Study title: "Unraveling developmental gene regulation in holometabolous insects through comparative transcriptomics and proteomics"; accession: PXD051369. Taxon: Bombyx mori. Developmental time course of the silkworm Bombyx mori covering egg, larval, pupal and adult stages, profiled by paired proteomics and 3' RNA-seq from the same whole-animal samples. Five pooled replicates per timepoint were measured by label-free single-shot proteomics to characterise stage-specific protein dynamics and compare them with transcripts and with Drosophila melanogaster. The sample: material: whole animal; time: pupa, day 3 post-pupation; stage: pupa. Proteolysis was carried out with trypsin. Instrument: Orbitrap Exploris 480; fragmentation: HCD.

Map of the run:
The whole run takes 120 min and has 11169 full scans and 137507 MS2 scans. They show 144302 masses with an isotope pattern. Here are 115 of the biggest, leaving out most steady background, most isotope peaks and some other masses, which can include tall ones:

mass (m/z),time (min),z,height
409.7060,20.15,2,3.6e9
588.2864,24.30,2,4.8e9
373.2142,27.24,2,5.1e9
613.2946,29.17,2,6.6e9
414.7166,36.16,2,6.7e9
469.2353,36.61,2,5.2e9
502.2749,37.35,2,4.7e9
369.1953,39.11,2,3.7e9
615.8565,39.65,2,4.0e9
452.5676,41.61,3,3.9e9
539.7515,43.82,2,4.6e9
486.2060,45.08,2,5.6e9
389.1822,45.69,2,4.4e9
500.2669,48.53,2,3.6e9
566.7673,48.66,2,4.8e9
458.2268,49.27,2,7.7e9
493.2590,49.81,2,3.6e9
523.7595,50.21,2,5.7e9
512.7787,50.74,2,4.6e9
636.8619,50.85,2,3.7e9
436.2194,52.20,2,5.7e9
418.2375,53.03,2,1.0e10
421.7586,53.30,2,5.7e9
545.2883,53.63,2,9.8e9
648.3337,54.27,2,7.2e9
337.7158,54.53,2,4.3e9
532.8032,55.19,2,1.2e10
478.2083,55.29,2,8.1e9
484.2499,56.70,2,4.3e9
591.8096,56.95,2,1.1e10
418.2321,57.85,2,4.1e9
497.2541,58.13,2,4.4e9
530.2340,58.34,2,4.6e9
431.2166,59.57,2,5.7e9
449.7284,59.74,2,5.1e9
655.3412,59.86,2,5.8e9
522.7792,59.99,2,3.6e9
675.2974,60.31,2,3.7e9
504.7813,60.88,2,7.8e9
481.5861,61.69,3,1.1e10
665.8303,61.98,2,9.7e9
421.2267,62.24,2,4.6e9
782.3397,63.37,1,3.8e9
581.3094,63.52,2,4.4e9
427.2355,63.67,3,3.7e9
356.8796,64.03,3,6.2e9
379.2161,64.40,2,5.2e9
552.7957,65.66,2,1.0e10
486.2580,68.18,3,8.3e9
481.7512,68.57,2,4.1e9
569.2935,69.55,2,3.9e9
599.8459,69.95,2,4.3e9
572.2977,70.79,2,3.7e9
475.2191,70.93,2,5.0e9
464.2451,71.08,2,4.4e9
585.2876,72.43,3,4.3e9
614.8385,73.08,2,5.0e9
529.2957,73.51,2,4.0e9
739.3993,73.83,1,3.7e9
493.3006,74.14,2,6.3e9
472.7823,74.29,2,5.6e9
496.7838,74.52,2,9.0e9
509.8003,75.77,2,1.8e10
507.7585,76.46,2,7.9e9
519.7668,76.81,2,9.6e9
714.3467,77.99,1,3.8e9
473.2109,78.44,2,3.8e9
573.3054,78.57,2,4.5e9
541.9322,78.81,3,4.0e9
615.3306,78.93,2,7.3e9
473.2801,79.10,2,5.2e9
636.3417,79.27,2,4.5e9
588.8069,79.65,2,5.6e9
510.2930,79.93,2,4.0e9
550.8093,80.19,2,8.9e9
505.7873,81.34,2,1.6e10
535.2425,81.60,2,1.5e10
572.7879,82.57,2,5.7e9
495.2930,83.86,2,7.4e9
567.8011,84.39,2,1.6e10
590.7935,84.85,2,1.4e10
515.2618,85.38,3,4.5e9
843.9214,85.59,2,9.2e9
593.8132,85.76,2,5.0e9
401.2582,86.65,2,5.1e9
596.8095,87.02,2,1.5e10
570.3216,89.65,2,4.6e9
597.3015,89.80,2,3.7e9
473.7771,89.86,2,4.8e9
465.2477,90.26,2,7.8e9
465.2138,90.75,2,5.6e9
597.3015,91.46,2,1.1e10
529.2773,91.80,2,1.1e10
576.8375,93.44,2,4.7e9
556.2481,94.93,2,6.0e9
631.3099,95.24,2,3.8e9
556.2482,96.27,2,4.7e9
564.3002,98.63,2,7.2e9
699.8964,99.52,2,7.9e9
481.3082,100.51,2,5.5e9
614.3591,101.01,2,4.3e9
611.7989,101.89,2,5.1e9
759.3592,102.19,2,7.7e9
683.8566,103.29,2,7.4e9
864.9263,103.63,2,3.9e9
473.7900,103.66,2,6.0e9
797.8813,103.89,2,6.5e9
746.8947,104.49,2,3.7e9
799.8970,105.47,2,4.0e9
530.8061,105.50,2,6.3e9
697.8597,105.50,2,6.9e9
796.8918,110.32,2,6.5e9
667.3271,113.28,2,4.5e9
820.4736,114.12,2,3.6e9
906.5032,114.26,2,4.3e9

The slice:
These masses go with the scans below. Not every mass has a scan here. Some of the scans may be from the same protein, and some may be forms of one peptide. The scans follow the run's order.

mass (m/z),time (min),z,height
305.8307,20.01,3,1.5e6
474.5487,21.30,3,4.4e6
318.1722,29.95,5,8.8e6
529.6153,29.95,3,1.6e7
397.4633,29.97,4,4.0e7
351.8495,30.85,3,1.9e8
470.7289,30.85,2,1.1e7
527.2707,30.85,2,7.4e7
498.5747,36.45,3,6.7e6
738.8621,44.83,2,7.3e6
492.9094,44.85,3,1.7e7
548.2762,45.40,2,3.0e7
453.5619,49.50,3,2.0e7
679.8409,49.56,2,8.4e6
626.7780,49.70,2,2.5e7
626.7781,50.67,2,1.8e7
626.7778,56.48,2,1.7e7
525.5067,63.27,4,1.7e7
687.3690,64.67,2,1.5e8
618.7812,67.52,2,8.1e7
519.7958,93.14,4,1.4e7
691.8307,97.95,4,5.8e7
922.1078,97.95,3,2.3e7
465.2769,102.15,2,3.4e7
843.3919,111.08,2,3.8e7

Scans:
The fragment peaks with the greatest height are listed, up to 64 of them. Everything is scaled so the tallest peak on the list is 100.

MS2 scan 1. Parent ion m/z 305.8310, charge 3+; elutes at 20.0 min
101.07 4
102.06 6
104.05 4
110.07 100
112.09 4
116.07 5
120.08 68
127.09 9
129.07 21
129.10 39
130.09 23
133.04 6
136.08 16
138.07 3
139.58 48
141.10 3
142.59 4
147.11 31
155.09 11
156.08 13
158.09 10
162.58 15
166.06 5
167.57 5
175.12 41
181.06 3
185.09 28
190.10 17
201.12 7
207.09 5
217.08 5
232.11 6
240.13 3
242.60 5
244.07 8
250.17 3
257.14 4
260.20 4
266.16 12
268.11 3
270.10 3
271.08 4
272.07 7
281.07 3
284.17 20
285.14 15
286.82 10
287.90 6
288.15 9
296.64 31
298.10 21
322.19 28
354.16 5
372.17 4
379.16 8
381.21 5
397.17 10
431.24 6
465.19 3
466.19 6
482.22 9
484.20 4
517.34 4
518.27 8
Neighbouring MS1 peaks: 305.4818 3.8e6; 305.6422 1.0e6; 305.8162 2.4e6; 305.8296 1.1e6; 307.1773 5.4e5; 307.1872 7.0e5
Matched peaks: y1 = 147.11; y2 = 260.20; y4 = 517.34; y6++ = 381.21; y7+++ = 286.82; y1-H2O = 129.10; y1-NH3 = 130.09; y4-H2O++ = 250.17; a2 = 127.09; imm. E = 102.06
Candidate sequences:
1. GPDEEKIK | 90%
Likely co-fragmented peptide: HC(+57.02)VSFHK [z=3] - y2 = 284.17; b2 = 298.10; b3 = 397.17; y3 = 431.24; b4 = 484.20; y4 = 518.27

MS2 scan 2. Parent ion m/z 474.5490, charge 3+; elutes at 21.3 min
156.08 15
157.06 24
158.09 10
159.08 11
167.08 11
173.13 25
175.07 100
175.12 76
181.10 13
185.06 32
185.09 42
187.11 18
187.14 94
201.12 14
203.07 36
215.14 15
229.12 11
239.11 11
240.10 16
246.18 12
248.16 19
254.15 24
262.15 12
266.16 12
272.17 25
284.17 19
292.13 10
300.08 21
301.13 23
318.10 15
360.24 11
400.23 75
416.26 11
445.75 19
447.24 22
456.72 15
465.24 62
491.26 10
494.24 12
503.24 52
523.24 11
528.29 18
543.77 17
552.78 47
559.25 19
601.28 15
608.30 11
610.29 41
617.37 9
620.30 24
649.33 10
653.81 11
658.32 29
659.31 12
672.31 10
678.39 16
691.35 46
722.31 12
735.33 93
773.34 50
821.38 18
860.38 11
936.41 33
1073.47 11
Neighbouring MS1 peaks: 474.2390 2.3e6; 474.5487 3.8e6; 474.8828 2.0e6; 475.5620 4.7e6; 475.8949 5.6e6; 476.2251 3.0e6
Matched peaks: y2 = 284.17; y3 = 447.24; y8++ = 503.24; y9++ = 552.78; y10++ = 610.29; y11++ = 653.81; b2 = 203.07; b3 = 318.10; b8 = 860.38; y2-H2O = 266.16; y8-H2O++ = 494.24; y9-H2O++ = 543.77; y10-H2O++ = 601.28; b2-H2O = 185.06; b3-H2O = 300.08; a2 = 175.07
Candidate sequences:
1. DSDVGRTEDYHK | 99%

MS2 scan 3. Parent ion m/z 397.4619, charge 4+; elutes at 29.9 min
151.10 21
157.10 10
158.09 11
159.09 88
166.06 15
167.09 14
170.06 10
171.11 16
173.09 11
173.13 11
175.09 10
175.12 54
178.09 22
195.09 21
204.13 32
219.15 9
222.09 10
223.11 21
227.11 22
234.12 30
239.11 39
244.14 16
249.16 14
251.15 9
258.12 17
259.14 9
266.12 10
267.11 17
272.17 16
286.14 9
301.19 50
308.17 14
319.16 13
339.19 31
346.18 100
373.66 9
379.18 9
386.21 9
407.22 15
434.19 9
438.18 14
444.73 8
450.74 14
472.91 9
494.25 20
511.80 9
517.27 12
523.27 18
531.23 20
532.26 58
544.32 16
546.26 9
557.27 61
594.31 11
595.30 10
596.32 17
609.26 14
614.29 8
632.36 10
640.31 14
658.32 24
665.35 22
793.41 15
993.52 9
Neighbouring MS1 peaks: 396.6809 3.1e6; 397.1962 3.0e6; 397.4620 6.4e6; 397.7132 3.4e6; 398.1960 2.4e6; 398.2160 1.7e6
Matched peaks: y1 = 175.12; y2 = 272.17; y3 = 386.21; y4 = 523.27; y5 = 594.31; y6 = 665.35; y9 = 993.52; y11++ = 596.32; b2 = 157.10; b8 = 793.41; y1-NH3 = 158.09
Candidate sequences:
1. GVTHPTSLQAAHNPR picked at isotope +1 | 90%

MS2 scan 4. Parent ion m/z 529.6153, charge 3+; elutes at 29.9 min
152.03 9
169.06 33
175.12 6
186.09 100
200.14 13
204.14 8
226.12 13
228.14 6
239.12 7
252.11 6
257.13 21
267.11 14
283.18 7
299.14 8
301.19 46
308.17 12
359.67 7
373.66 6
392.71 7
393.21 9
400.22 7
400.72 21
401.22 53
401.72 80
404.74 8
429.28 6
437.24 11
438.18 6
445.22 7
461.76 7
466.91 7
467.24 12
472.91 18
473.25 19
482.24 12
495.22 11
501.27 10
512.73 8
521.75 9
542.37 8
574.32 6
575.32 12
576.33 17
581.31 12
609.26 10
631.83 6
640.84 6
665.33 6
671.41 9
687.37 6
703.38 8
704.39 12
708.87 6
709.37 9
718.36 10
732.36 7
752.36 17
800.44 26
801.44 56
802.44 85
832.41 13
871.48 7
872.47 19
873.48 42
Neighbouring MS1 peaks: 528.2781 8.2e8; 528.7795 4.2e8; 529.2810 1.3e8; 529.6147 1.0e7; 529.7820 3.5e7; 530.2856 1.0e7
Matched peaks: y2 = 204.14; y3 = 301.19; y4 = 429.28; y5 = 542.37; y6 = 671.41; y7++ = 404.74; y8++ = 461.76; y12++ = 708.87; y12+++ = 472.91; b3 = 308.17; b6 = 665.33; y3-H2O = 283.18; y11-NH3++ = 631.83; y12+++ isotope = 473.25; y12++ isotope = 709.37
Candidate sequences:
1. AVHELDNHEIKPGK | 90%
Likely co-fragmented peptide: NLNHVSYGR [z=2] - y1 = 175.12; b2 = 228.14; y4 = 482.24; y5 = 581.31; y6 = 718.36; y7 = 832.41

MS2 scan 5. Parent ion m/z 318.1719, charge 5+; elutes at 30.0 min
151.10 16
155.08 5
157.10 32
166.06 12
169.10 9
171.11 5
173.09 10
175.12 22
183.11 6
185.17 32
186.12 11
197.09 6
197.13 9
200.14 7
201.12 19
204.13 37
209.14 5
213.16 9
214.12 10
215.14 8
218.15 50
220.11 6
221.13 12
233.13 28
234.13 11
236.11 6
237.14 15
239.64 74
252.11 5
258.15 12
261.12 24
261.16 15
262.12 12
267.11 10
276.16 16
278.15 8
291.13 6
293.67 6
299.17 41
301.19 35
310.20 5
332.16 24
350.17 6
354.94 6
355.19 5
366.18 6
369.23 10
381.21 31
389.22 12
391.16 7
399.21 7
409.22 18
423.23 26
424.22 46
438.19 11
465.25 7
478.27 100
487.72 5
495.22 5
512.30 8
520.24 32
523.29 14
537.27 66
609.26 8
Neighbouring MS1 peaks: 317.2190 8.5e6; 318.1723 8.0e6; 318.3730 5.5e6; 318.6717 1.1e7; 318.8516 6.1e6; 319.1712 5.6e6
Matched peaks: y2 = 204.13; y3 = 301.19; y3++ = 151.10; b2 = 171.11; y2-H2O = 186.12
Candidate sequences:
1. AVHELDNHEIKPGK | 60%

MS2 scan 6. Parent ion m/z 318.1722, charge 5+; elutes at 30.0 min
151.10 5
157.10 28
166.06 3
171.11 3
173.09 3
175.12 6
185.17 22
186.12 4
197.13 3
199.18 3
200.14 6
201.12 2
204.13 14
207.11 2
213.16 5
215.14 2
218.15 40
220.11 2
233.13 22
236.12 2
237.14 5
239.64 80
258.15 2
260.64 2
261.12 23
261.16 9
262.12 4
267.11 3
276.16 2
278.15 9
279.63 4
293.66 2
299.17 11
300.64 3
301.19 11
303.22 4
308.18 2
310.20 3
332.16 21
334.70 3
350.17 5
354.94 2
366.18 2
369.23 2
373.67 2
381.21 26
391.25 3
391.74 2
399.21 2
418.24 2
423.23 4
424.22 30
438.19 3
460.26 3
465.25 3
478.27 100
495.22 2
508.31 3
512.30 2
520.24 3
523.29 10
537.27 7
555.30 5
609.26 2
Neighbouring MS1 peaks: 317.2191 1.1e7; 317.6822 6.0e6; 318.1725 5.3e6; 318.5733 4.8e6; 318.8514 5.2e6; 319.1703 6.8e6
Same neutral mass as scan 4, in a different charge state and at about the same time. Shared peaks include scan 4's b3, y2 and y3.
Matched peaks: y2 = 204.13; y3 = 301.19; y3++ = 151.10; b2 = 171.11; b3 = 308.18; y2-H2O = 186.12
Candidate sequences:
1. AVHELDNHEIKPGK | 90%

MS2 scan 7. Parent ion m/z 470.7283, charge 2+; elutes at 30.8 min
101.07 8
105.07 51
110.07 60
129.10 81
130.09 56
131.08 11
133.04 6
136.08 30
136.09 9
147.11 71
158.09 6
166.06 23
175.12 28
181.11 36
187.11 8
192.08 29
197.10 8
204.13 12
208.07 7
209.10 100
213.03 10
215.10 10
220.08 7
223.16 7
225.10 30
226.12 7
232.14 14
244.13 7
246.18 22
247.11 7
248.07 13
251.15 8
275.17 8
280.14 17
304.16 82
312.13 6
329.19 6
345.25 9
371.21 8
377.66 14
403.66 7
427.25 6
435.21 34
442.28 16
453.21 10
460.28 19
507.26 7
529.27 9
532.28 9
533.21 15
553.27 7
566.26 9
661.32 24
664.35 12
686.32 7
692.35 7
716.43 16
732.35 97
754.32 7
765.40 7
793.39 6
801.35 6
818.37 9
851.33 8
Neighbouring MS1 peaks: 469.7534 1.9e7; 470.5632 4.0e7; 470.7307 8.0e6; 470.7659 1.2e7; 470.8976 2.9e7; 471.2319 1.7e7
Matched peaks: y1 = 175.12; y2 = 304.16; y4 = 532.28; y5 = 661.32; y6 = 732.35; y7++ = 435.21; b2 = 209.10; b3 = 280.14; y1-NH3 = 158.09; a2 = 181.11; imm. H = 110.07
Candidate sequences:
1. AHAELDER | 99%

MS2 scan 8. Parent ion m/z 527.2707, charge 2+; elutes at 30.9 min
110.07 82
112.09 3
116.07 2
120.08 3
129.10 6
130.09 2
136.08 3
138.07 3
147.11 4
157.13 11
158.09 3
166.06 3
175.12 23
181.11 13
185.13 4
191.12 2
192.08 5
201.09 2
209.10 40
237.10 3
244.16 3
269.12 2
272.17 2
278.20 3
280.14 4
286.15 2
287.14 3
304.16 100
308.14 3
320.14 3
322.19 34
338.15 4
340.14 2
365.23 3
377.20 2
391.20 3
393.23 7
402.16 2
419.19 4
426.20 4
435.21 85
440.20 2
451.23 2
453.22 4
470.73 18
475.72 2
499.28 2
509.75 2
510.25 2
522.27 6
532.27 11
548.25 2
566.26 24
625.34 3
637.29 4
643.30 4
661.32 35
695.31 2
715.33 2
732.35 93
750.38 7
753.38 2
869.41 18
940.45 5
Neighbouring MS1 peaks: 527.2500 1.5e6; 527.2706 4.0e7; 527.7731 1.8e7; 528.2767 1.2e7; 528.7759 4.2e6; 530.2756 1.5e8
Relative to scan 7, this peptide measures about 113.08 Da heavier. The two peak together, so the shorter may have broken off the longer in the ion source. Recurring here: scan 7's y1, y2, y4, y5, y6 and y7++. Moved by the same mass: that scan's b2 to 322.19 (b3 here), b3 to 393.23 (b4 here).
Matched peaks: y1 = 175.12; y2 = 304.16; y3 = 419.19; y4 = 532.27; y5 = 661.32; y6 = 732.35; y7 = 869.41; y7++ = 435.21; y8 = 940.45; y8++ = 470.73; b2 = 185.13; b3 = 322.19; b4 = 393.23; b5 = 522.27; b7 = 750.38; y1-NH3 = 158.09; y2-H2O = 286.15; y2-NH3 = 287.14; y3-NH3 = 402.16; y5-H2O = 643.30; y7-H2O++ = 426.20; a2 = 157.13; a4 = 365.23; AH-CO internal = 181.11; AE internal = 201.09; AH internal = 209.10; AHA internal = 280.14; HAE-H2O internal = 320.14; HAE internal = 338.15; HAEL internal = 451.23; imm. H = 110.07; imm. R-NH3 = 112.09
Candidate sequences:
1. LAHAELDER | 99%

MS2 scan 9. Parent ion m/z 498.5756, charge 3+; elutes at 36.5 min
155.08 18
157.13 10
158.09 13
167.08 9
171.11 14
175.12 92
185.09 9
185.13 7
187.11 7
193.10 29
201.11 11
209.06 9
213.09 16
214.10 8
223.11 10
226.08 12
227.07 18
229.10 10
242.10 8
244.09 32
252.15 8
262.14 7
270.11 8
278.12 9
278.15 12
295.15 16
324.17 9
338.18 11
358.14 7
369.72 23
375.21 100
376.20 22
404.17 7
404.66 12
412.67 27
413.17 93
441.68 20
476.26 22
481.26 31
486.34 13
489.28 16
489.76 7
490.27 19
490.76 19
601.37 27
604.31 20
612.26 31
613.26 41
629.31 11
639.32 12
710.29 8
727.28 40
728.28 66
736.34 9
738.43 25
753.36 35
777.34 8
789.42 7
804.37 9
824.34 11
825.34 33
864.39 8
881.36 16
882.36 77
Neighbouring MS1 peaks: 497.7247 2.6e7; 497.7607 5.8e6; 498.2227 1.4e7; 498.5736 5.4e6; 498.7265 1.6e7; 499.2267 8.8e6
Matched peaks: y1 = 175.12; y4 = 376.20; y5 = 489.28; y6 = 604.31; y8 = 789.42; y1-NH3 = 158.09; y12-NH3++ = 629.31; b2-CH4SO = 155.08
Candidate sequences:
1. AM(+15.99)QELDGKDLGGSR picked at isotope +1 | 70%

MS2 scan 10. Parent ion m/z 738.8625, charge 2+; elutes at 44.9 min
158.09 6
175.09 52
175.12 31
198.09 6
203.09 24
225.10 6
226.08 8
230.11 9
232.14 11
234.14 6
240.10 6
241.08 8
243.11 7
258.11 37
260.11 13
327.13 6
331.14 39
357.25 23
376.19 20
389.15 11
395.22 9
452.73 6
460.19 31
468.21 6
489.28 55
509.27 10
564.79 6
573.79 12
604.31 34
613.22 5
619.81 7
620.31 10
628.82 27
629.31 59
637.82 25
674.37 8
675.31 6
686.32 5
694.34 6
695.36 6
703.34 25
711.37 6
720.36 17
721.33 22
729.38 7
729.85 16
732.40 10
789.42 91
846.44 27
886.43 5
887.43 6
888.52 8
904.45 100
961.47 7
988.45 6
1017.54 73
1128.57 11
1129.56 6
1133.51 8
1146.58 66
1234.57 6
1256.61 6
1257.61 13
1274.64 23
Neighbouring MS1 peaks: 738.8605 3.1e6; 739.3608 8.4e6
Matched peaks: y1 = 175.12; y4 = 376.19; y5 = 489.28; y6 = 604.31; y7 = 732.40; y8 = 789.42; y8++ = 395.22; y9 = 904.45; y9++ = 452.73; y10 = 1017.54; y10++ = 509.27; y11 = 1146.58; y11++ = 573.79; y12 = 1274.64; y12++ = 637.82; y13++ = 703.34; b2 = 203.09; b3 = 331.14; b4 = 460.19; b9 = 988.45; y1-NH3 = 158.09; y9-H2O = 886.43; y9-NH3 = 887.43; y11-H2O = 1128.57; y11-NH3 = 1129.56; y11-H2O++ = 564.79; y12-NH3 = 1257.61; y12-H2O++ = 628.82; y12-NH3++ = 629.31; y13-H2O++ = 694.34; a2 = 175.09; precursor-H2O++ = 729.85; QE-CO internal = 230.11; QE-H2O internal = 240.10; QE internal = 258.11; MQ internal = 260.11; MQE internal = 389.15
Candidate sequences:
1. AMQELDGKDLGGSR | 99%

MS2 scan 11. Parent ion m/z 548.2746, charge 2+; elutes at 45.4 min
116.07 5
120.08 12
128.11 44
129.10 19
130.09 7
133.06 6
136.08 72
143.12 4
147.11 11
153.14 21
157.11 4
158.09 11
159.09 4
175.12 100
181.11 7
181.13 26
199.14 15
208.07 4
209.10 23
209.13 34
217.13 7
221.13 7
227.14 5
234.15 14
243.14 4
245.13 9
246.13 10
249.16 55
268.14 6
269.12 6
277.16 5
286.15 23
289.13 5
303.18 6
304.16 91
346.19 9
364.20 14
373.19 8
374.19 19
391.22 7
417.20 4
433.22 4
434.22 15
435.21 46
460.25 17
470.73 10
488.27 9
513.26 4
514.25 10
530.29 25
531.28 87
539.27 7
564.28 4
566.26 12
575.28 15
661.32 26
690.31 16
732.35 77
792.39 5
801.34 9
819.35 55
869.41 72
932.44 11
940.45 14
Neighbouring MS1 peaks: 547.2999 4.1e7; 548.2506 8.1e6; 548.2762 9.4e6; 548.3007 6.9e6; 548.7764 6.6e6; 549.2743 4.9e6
Compared with scan 8, this peptide measures about 42.01 Da heavier. Recurring here: that scan's y1, y2, y5, y6, y7, y7++, y8 and y8++. Moved by the same mass: scan 8's b2 to 227.14, b3 to 364.20, b5 to 564.28, b7 to 792.39.
Matched peaks: y1 = 175.12; y2 = 304.16; y5 = 661.32; y6 = 732.35; y7 = 869.41; y7++ = 435.21; y8 = 940.45; y8++ = 470.73; b2 = 227.14; b3 = 364.20; b5 = 564.28; b7 = 792.39; y1-H2O = 157.11; y1-NH3 = 158.09; y2-H2O = 286.15; b2-H2O = 209.13; b3-H2O = 346.19; a1 = 128.11; a2 = 199.14; precursor-H2O++ = 539.27; AH-CO internal = 181.11; AH internal = 209.10; EL internal = 243.14
Candidate sequences:
1. (+42.01)-LAHAELDER | 70%

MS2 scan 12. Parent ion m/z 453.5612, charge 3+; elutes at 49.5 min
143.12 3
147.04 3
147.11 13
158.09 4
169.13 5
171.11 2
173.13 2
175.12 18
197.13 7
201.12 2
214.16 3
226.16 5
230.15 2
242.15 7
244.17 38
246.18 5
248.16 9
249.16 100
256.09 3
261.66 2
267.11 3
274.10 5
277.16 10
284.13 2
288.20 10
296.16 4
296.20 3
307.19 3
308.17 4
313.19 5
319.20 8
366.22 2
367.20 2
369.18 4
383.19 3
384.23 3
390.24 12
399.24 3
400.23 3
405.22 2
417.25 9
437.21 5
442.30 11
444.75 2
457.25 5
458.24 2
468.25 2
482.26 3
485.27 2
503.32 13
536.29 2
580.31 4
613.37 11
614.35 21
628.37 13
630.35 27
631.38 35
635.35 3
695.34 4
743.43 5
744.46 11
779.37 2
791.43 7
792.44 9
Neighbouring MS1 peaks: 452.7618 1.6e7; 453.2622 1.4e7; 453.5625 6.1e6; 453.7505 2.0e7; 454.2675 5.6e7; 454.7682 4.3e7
Matched peaks: y1 = 175.12; y2 = 288.20; y3 = 417.25; y4 = 580.31; y5 = 695.34; b2 = 171.11; b3 = 308.17; b4 = 437.21; b7 = 779.37; y1-NH3 = 158.09; y3-H2O = 399.24; a2 = 143.12
Candidate sequences:
1. AVHELNDYEIR | 90%
Likely co-fragmented peptide: YIQLAATK [z=2] - y1 = 147.11; y2 = 248.16; b2 = 277.16; y3 = 319.20; y4 = 390.24; b3 = 405.22; y5 = 503.32; y6 = 631.38; y7 = 744.46

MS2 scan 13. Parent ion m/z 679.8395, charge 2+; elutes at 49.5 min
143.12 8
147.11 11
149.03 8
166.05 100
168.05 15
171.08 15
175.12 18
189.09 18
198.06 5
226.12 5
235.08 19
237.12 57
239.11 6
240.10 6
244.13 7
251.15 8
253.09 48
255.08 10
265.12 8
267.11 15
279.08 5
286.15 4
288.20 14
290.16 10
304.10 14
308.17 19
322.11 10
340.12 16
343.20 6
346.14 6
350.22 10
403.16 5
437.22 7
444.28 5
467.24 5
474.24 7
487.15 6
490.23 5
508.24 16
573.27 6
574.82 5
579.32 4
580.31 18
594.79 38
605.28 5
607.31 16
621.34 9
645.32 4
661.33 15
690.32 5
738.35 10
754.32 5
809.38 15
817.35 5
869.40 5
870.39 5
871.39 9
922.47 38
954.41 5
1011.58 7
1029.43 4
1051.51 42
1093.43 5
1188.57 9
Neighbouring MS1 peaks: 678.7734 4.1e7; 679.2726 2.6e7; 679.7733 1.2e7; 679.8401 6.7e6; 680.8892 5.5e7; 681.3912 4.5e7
The same neutral mass as scan 12, at another charge and at about the same time. The peaks in common include scan 12's b3, b4, y1, y2 and y4.
Matched peaks: y1 = 175.12; y2 = 288.20; y4 = 580.31; y6 = 809.38; y7 = 922.47; y8 = 1051.51; y9 = 1188.57; y9++ = 594.79; b3 = 308.17; b4 = 437.22; b3-H2O = 290.16; a2 = 143.12
Candidate sequences:
1. AVHELNDYEIR | 99%

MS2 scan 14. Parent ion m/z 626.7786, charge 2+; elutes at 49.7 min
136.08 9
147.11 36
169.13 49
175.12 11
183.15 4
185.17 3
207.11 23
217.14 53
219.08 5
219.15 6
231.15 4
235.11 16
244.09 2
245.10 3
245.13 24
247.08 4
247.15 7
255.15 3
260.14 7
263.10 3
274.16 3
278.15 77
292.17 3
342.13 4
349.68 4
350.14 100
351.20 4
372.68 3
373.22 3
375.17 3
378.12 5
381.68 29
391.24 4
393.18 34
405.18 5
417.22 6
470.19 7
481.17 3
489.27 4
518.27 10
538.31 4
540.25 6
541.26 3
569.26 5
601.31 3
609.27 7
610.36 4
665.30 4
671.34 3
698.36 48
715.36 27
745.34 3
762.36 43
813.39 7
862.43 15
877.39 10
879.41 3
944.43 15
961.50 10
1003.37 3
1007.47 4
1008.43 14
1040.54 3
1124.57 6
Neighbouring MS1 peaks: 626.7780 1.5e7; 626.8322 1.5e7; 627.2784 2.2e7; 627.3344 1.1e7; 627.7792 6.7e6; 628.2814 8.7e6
Matched peaks: y1 = 175.12; y4 = 417.22; y5 = 518.27; y6 = 665.30; y7 = 762.36; y7++ = 381.68; y8 = 877.39; y9 = 1008.43; b2 = 245.13; y6-CH4SO = 601.31; y7-CH4SO = 698.36; y7-NH3 = 745.34; y7-CH4SO++ = 349.68; y7-H2O++ = 372.68; y8-CH4SO = 813.39; y9-CH4SO = 944.43; a2 = 217.14; MMD internal = 378.12
Candidate sequences:
1. LMMDPM(+15.99)TGANR | 99%
Likely co-fragmented peptide: KYVFPEDQVK [z=2] - y1 = 147.11; b2 = 292.17; b3 = 391.24; y4 = 489.27; b4 = 538.31; y6 = 715.36; y7 = 862.43; y8 = 961.50; y9 = 1124.57

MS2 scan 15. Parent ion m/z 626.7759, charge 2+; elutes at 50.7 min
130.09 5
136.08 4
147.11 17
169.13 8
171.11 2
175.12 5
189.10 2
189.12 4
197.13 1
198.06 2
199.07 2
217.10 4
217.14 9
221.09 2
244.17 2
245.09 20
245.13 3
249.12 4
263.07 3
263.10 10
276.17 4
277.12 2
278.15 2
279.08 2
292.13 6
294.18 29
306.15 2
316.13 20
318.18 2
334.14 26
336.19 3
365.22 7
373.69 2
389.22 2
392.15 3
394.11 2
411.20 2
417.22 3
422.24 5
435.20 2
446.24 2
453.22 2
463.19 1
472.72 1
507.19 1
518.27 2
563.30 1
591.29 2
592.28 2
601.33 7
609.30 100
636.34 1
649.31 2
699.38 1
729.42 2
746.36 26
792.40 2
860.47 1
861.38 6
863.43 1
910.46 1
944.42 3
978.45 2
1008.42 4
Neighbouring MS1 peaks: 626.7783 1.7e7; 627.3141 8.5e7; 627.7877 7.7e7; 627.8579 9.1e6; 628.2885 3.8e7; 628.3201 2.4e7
Same precursor as scan 14. A modification may sit on another residue here, which would move the fragments between the two sites. Shared peaks include scan 14's b2, y1, y4, y5 and y9.
Matched peaks: y1 = 175.12; y4 = 417.22; y5 = 518.27; y6 = 649.31; y7 = 746.36; y7++ = 373.69; y8 = 861.38; y9 = 1008.42; b2 = 245.13; b4 = 507.19; a2 = 217.14
Candidate sequences:
1. LMM(+15.99)DPMTGANR | 99%

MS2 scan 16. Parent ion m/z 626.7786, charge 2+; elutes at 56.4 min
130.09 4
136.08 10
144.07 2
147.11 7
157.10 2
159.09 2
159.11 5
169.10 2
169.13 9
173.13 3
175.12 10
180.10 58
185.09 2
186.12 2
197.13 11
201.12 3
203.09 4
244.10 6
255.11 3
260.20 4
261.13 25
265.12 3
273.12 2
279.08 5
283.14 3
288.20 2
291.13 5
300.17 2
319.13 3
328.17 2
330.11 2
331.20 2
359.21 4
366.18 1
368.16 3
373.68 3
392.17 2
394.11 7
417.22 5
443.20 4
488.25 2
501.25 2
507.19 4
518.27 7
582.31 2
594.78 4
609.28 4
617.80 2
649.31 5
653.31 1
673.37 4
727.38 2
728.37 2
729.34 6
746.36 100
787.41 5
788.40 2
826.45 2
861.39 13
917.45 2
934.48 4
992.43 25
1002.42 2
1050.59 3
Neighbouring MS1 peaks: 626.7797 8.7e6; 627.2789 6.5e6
Same precursor as scan 14, but 7 min later. A modification may sit on another residue here, which would move the fragments between the two sites. Recurring here: that scan's y1, y4 and y5.
Matched peaks: y1 = 175.12; y4 = 417.22; y5 = 518.27; y6 = 649.31; y7 = 746.36; y7++ = 373.68; y8 = 861.39; y9 = 992.43; b2 = 261.13; b3 = 392.17; b4 = 507.19; y5-NH3 = 501.25; y7-NH3 = 729.34; b2-CH4SO = 197.13; b3-CH4SO = 328.17; b4-CH4SO = 443.20; precursor-CH4SO++ = 594.78; M(+15.99)M internal = 279.08; M(+15.99)MD internal = 394.11
Candidate sequences:
1. LM(+15.99)MDPMTGANR | 99%

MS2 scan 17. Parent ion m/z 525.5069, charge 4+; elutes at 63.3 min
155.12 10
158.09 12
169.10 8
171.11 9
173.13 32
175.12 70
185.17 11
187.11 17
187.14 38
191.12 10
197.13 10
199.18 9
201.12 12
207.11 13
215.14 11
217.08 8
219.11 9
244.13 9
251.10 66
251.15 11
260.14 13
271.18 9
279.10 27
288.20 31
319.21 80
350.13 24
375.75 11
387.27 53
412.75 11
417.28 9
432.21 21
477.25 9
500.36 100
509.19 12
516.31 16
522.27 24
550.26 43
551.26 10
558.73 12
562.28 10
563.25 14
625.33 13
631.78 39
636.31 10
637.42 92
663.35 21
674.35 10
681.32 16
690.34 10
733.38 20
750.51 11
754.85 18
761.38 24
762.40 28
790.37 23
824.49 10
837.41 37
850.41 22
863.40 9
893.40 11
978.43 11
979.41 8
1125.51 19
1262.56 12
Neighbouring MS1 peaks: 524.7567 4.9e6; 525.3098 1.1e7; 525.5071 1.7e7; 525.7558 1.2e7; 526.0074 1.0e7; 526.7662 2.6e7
Matched peaks: y4 = 477.25; y7 = 863.40; y7++ = 432.21; y8 = 978.43; y9 = 1125.51; y9++ = 563.25; y10 = 1262.56; y10++ = 631.78; y11++ = 681.32; y12++ = 754.85; y13++ = 790.37
Candidate sequences:
1. IKDYAFVHFDDRDC(+57.02)AVK | 90%

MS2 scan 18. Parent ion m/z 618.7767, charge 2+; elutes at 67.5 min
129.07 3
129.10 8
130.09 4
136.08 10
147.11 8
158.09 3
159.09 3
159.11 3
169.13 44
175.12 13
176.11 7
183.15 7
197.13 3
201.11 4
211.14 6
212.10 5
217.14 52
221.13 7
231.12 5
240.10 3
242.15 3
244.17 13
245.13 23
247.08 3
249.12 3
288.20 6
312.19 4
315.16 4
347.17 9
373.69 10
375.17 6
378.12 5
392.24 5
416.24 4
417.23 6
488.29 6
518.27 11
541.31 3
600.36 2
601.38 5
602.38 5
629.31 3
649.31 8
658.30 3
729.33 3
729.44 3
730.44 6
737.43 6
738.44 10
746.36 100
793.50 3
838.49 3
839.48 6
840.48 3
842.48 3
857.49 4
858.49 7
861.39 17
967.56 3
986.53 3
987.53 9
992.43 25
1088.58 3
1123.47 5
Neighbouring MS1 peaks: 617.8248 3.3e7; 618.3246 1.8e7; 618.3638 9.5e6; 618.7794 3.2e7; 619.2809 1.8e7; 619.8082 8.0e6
Against scan 15, this peptide measures about 16.00 Da lighter. The peaks in common include that scan's b2, y1, y4, y5, y6, y7, y7++ and y8. Shifted by that mass: scan 15's y9 to 992.43.
Matched peaks: y1 = 175.12; y4 = 417.23; y5 = 518.27; y6 = 649.31; y7 = 746.36; y7++ = 373.69; y8 = 861.39; y9 = 992.43; y10 = 1123.47; b2 = 245.13; y1-NH3 = 158.09; a2 = 217.14; GA internal = 129.07; MD internal = 247.08; MMD internal = 378.12
Candidate sequences:
1. LMMDPMTGANR | 90%

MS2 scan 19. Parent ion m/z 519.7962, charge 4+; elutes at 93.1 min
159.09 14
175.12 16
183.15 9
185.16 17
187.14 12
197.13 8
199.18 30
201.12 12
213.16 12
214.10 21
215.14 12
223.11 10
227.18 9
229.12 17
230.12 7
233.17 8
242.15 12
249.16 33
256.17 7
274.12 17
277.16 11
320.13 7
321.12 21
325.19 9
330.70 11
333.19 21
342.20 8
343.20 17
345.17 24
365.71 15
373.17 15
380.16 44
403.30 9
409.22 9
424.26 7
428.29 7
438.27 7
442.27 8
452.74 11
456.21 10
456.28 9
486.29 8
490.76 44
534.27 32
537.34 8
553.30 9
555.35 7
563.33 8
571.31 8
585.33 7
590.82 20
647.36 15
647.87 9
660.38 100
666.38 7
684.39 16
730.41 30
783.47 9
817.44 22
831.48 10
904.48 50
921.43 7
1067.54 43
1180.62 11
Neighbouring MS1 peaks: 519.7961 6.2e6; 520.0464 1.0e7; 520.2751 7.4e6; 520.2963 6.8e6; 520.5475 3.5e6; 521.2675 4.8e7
Matched peaks: y3 = 403.30; y6 = 730.41; y6++ = 365.71; y7 = 817.44; y7++ = 409.22; y8 = 904.48; y8++ = 452.74; y9 = 1067.54; y9++ = 534.27; y10 = 1180.62; y10++ = 590.82; y11++ = 647.36; b2 = 215.14; b4 = 343.20; b5 = 456.28; b6 = 555.35; b7 = 684.39; b8 = 783.47; b2-H2O = 197.13; b4-H2O = 325.19; b5-H2O = 438.27; b6-H2O = 537.34; b7-H2O = 666.38; a2 = 187.14; a5 = 428.29; TAG internal = 230.12; AGL internal = 242.15; LVE internal = 342.20; PDDK internal = 456.21
Candidate sequences:
1. LTAGLVEVIIYSSPDDKKK | 99%

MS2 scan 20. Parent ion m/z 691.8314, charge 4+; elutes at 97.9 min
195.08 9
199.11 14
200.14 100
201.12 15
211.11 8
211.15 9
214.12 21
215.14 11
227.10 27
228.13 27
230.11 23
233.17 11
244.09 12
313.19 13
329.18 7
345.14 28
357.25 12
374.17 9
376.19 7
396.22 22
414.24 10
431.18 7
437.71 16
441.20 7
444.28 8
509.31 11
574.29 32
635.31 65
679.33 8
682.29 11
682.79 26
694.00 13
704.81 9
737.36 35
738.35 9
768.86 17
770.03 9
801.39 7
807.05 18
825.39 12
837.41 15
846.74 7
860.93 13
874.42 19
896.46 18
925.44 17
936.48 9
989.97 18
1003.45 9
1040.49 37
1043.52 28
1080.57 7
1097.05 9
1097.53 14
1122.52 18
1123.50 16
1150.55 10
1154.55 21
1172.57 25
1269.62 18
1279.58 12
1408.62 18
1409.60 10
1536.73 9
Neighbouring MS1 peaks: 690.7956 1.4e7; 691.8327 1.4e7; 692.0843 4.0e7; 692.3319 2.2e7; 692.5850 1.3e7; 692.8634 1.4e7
Matched peaks: y5 = 574.29; y6 = 737.36; y7 = 874.42; y7++ = 437.71; y8 = 1003.45; y9 = 1150.55; y10 = 1279.58; y11 = 1408.62; y11++ = 704.81; y12 = 1536.73; y12++ = 768.86; y13++ = 825.39; y14++ = 860.93; y15++ = 925.44; y16++ = 989.97; y17++ = 1040.49; y17+++ = 694.00; y18++ = 1097.05; y19++ = 1154.55; y19+++ = 770.03; b2 = 228.13; b3 = 329.18; b2-NH3 = 211.11; a2 = 200.14; NV internal = 214.12; LT internal = 215.14; TQ internal = 230.11; QD internal = 244.09; TQD internal = 345.14; TEEA internal = 431.18
Candidate sequences:
1. NLTQDITEEALKEEFEHYGNVER | 99%

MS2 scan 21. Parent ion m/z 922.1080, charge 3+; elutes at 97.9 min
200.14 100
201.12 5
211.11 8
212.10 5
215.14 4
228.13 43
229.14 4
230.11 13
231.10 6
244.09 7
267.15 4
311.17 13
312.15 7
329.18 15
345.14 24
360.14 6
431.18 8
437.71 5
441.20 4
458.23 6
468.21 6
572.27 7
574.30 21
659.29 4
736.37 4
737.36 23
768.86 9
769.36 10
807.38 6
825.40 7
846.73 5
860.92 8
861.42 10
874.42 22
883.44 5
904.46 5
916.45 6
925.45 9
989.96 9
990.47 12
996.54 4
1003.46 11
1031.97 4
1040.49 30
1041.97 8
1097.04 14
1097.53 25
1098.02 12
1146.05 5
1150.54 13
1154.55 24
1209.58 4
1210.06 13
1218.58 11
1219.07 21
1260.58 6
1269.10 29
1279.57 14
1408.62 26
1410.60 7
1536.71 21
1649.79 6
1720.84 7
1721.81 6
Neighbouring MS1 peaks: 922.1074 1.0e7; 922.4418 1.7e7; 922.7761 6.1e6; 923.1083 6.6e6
Same neutral mass as scan 20, in a different charge state and at about the same time. Shared peaks include that scan's y12++, y13++, y14++, y15++, y16++, y17++, y18++ and y19++.
Matched peaks: y5 = 574.30; y6 = 737.36; y7 = 874.42; y7++ = 437.71; y8 = 1003.46; y9 = 1150.54; y10 = 1279.57; y11 = 1408.62; y12 = 1536.71; y12++ = 768.86; y13 = 1649.79; y13++ = 825.40; y14 = 1720.84; y14++ = 860.92; y15++ = 925.45; y16++ = 989.96; y17++ = 1040.49; y18++ = 1097.04; y19++ = 1154.55; y20++ = 1218.58; y21++ = 1269.10; b2 = 228.13; b3 = 329.18; b5 = 572.27; y17-NH3++ = 1031.97; y19-NH3++ = 1146.05; y20-H2O++ = 1209.58; y20-NH3++ = 1210.06; y21-NH3++ = 1260.58; b2-NH3 = 211.11; b3-H2O = 311.17; b3-NH3 = 312.15; a2 = 200.14; TQ-H2O internal = 212.10; LT internal = 215.14; TQ internal = 230.11; TE internal = 231.10; QD internal = 244.09; TQD internal = 345.14; TEE internal = 360.14; TEEA internal = 431.18; LTQD internal = 458.23; y12++ isotope = 769.36; y14++ isotope = 861.42; y16++ isotope = 990.47; y20++ isotope = 1219.07
Candidate sequences:
1. NLTQDITEEALKEEFEHYGNVER | 99%

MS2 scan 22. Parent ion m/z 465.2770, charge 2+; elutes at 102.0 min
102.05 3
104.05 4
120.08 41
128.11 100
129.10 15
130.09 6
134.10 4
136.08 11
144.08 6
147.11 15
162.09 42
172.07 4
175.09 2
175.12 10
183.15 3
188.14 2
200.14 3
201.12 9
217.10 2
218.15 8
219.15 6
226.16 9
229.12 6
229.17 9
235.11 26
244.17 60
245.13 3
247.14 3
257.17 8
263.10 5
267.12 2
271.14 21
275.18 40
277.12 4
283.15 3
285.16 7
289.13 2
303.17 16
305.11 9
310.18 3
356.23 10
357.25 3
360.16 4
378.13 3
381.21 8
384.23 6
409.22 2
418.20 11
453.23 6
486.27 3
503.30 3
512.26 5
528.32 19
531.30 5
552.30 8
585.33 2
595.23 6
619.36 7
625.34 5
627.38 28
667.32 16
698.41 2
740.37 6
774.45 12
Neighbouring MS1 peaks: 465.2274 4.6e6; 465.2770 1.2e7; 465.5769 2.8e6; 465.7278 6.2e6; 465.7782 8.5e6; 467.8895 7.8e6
Matched peaks: y1 = 147.11; y2 = 244.17; y3 = 357.25; y5 = 528.32; y6 = 627.38; y7 = 774.45; b2 = 303.17; y1-H2O = 129.10; y1-NH3 = 130.09; y2-H2O = 226.16; b2-H2O = 285.16; b3-H2O = 384.23; a1 = 128.11; a2 = 275.18; GN internal = 172.07; FV-CO internal = 219.15; FV internal = 247.14; VGN internal = 271.14; imm. F = 120.08
Candidate sequences:
1. (+42.01)-LFVGNIPK | 85%

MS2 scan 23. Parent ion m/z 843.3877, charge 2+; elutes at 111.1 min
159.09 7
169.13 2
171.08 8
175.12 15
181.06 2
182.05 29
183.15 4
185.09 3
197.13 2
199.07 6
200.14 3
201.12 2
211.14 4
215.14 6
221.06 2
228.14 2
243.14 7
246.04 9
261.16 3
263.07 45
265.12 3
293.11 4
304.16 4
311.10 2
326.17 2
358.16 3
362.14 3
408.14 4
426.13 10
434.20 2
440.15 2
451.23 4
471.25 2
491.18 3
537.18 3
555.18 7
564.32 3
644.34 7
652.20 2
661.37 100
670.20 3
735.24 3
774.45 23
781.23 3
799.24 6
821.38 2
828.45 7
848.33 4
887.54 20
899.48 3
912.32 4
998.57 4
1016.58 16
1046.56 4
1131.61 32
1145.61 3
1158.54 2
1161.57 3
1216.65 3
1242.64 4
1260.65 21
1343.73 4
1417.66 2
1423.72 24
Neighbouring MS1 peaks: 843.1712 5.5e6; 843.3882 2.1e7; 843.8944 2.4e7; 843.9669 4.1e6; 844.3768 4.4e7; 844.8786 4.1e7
Matched peaks: y1 = 175.12; y2 = 304.16; y3 = 451.23; y4 = 564.32; y5 = 661.37; y6 = 774.45; y7 = 887.54; y8 = 1016.58; y9 = 1131.61; y10 = 1260.65; y11 = 1423.72; b2 = 263.07; b3 = 426.13; b4 = 555.18; b5 = 670.20; b6 = 799.24; y3-NH3 = 434.20; y5-NH3 = 644.34; y8-H2O = 998.57; y10-H2O = 1242.64; b2-CH4SO = 199.07; b3-CH4SO = 362.14; b4-CH4SO = 491.18; b5-H2O = 652.20; b7-CH4SO = 848.33; IP-CO internal = 183.15; IP internal = 211.14; EL-CO internal = 215.14; EL internal = 243.14; YE-CO internal = 265.12; YE internal = 293.11; M(+15.99)Y internal = 311.10; DEL internal = 358.16; YED internal = 408.14; M(+15.99)YE internal = 440.15; DELI internal = 471.25; YEDE internal = 537.18
Candidate sequences:
1. DM(+15.99)YEDELIPLFER | 99%

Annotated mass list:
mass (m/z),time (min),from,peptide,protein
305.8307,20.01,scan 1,GPDEEKIK,RRM domain-containing protein (A0A8R2LUC2)
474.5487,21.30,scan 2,DSDVGRTEDYHK,RRM domain-containing protein (A0A8R2LUC2)
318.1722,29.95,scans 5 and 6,AVHELDNHEIKPGK,RRM domain-containing protein (A0A8R2LUC2)
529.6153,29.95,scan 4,AVHELDNHEIKPGK,RRM domain-containing protein (A0A8R2LUC2)
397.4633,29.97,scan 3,GVTHPTSLQAAHNPR picked at isotope +1,-
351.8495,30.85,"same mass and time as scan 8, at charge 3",LAHAELDER,RRM domain-containing protein (A0A8R2LUC2)
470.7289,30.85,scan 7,AHAELDER,RRM domain-containing protein (A0A8R2LUC2)
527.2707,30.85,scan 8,LAHAELDER,RRM domain-containing protein (A0A8R2LUC2)
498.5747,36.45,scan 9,AM(+15.99)QELDGKDLGGSR picked at isotope +1 (uncertain),"RRM domain-containing protein (A0A8R2LUC2), if the peptide is right"
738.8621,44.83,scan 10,AMQELDGKDLGGSR,RRM domain-containing protein (A0A8R2LUC2)
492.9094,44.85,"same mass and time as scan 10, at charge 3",AMQELDGKDLGGSR,RRM domain-containing protein (A0A8R2LUC2)
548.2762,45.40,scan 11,(+42.01)-LAHAELDER (uncertain),"RRM domain-containing protein (A0A8R2LUC2), if the peptide is right"
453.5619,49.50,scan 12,AVHELNDYEIR,a variant or close relative of RRM domain-containing protein (A0A8R2LUC2)
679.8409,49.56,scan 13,AVHELNDYEIR,a variant or close relative of RRM domain-containing protein (A0A8R2LUC2)
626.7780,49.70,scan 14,LMMDPM(+15.99)TGANR,RRM domain-containing protein (A0A8R2LUC2)
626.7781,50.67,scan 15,LMM(+15.99)DPMTGANR,RRM domain-containing protein (A0A8R2LUC2)
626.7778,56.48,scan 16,LM(+15.99)MDPMTGANR,RRM domain-containing protein (A0A8R2LUC2)
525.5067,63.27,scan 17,IKDYAFVHFDDRDC(+57.02)AVK,RRM domain-containing protein (A0A8R2LUC2)
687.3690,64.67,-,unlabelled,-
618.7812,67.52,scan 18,LMMDPMTGANR,RRM domain-containing protein (A0A8R2LUC2)
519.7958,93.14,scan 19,LTAGLVEVIIYSSPDDKKK,RRM domain-containing protein (A0A8R2LUC2)
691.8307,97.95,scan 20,NLTQDITEEALKEEFEHYGNVER,RRM domain-containing protein (A0A8R2LUC2)
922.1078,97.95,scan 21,NLTQDITEEALKEEFEHYGNVER,RRM domain-containing protein (A0A8R2LUC2)
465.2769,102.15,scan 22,(+42.01)-LFVGNIPK,RRM domain-containing protein (A0A8R2LUC2)
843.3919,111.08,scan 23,DM(+15.99)YEDELIPLFER,RRM domain-containing protein (A0A8R2LUC2)

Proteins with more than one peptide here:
- Scans 1, 2, 4, 6, 7, 8, 10, 12, 13, 14, 15, 16, 17, 18, 19, 20, 21, 22 and 23: 13 peptides of RRM domain-containing protein (A0A8R2LUC2) or of its close relatives. Scans 5, 9 and 11 may belong here too.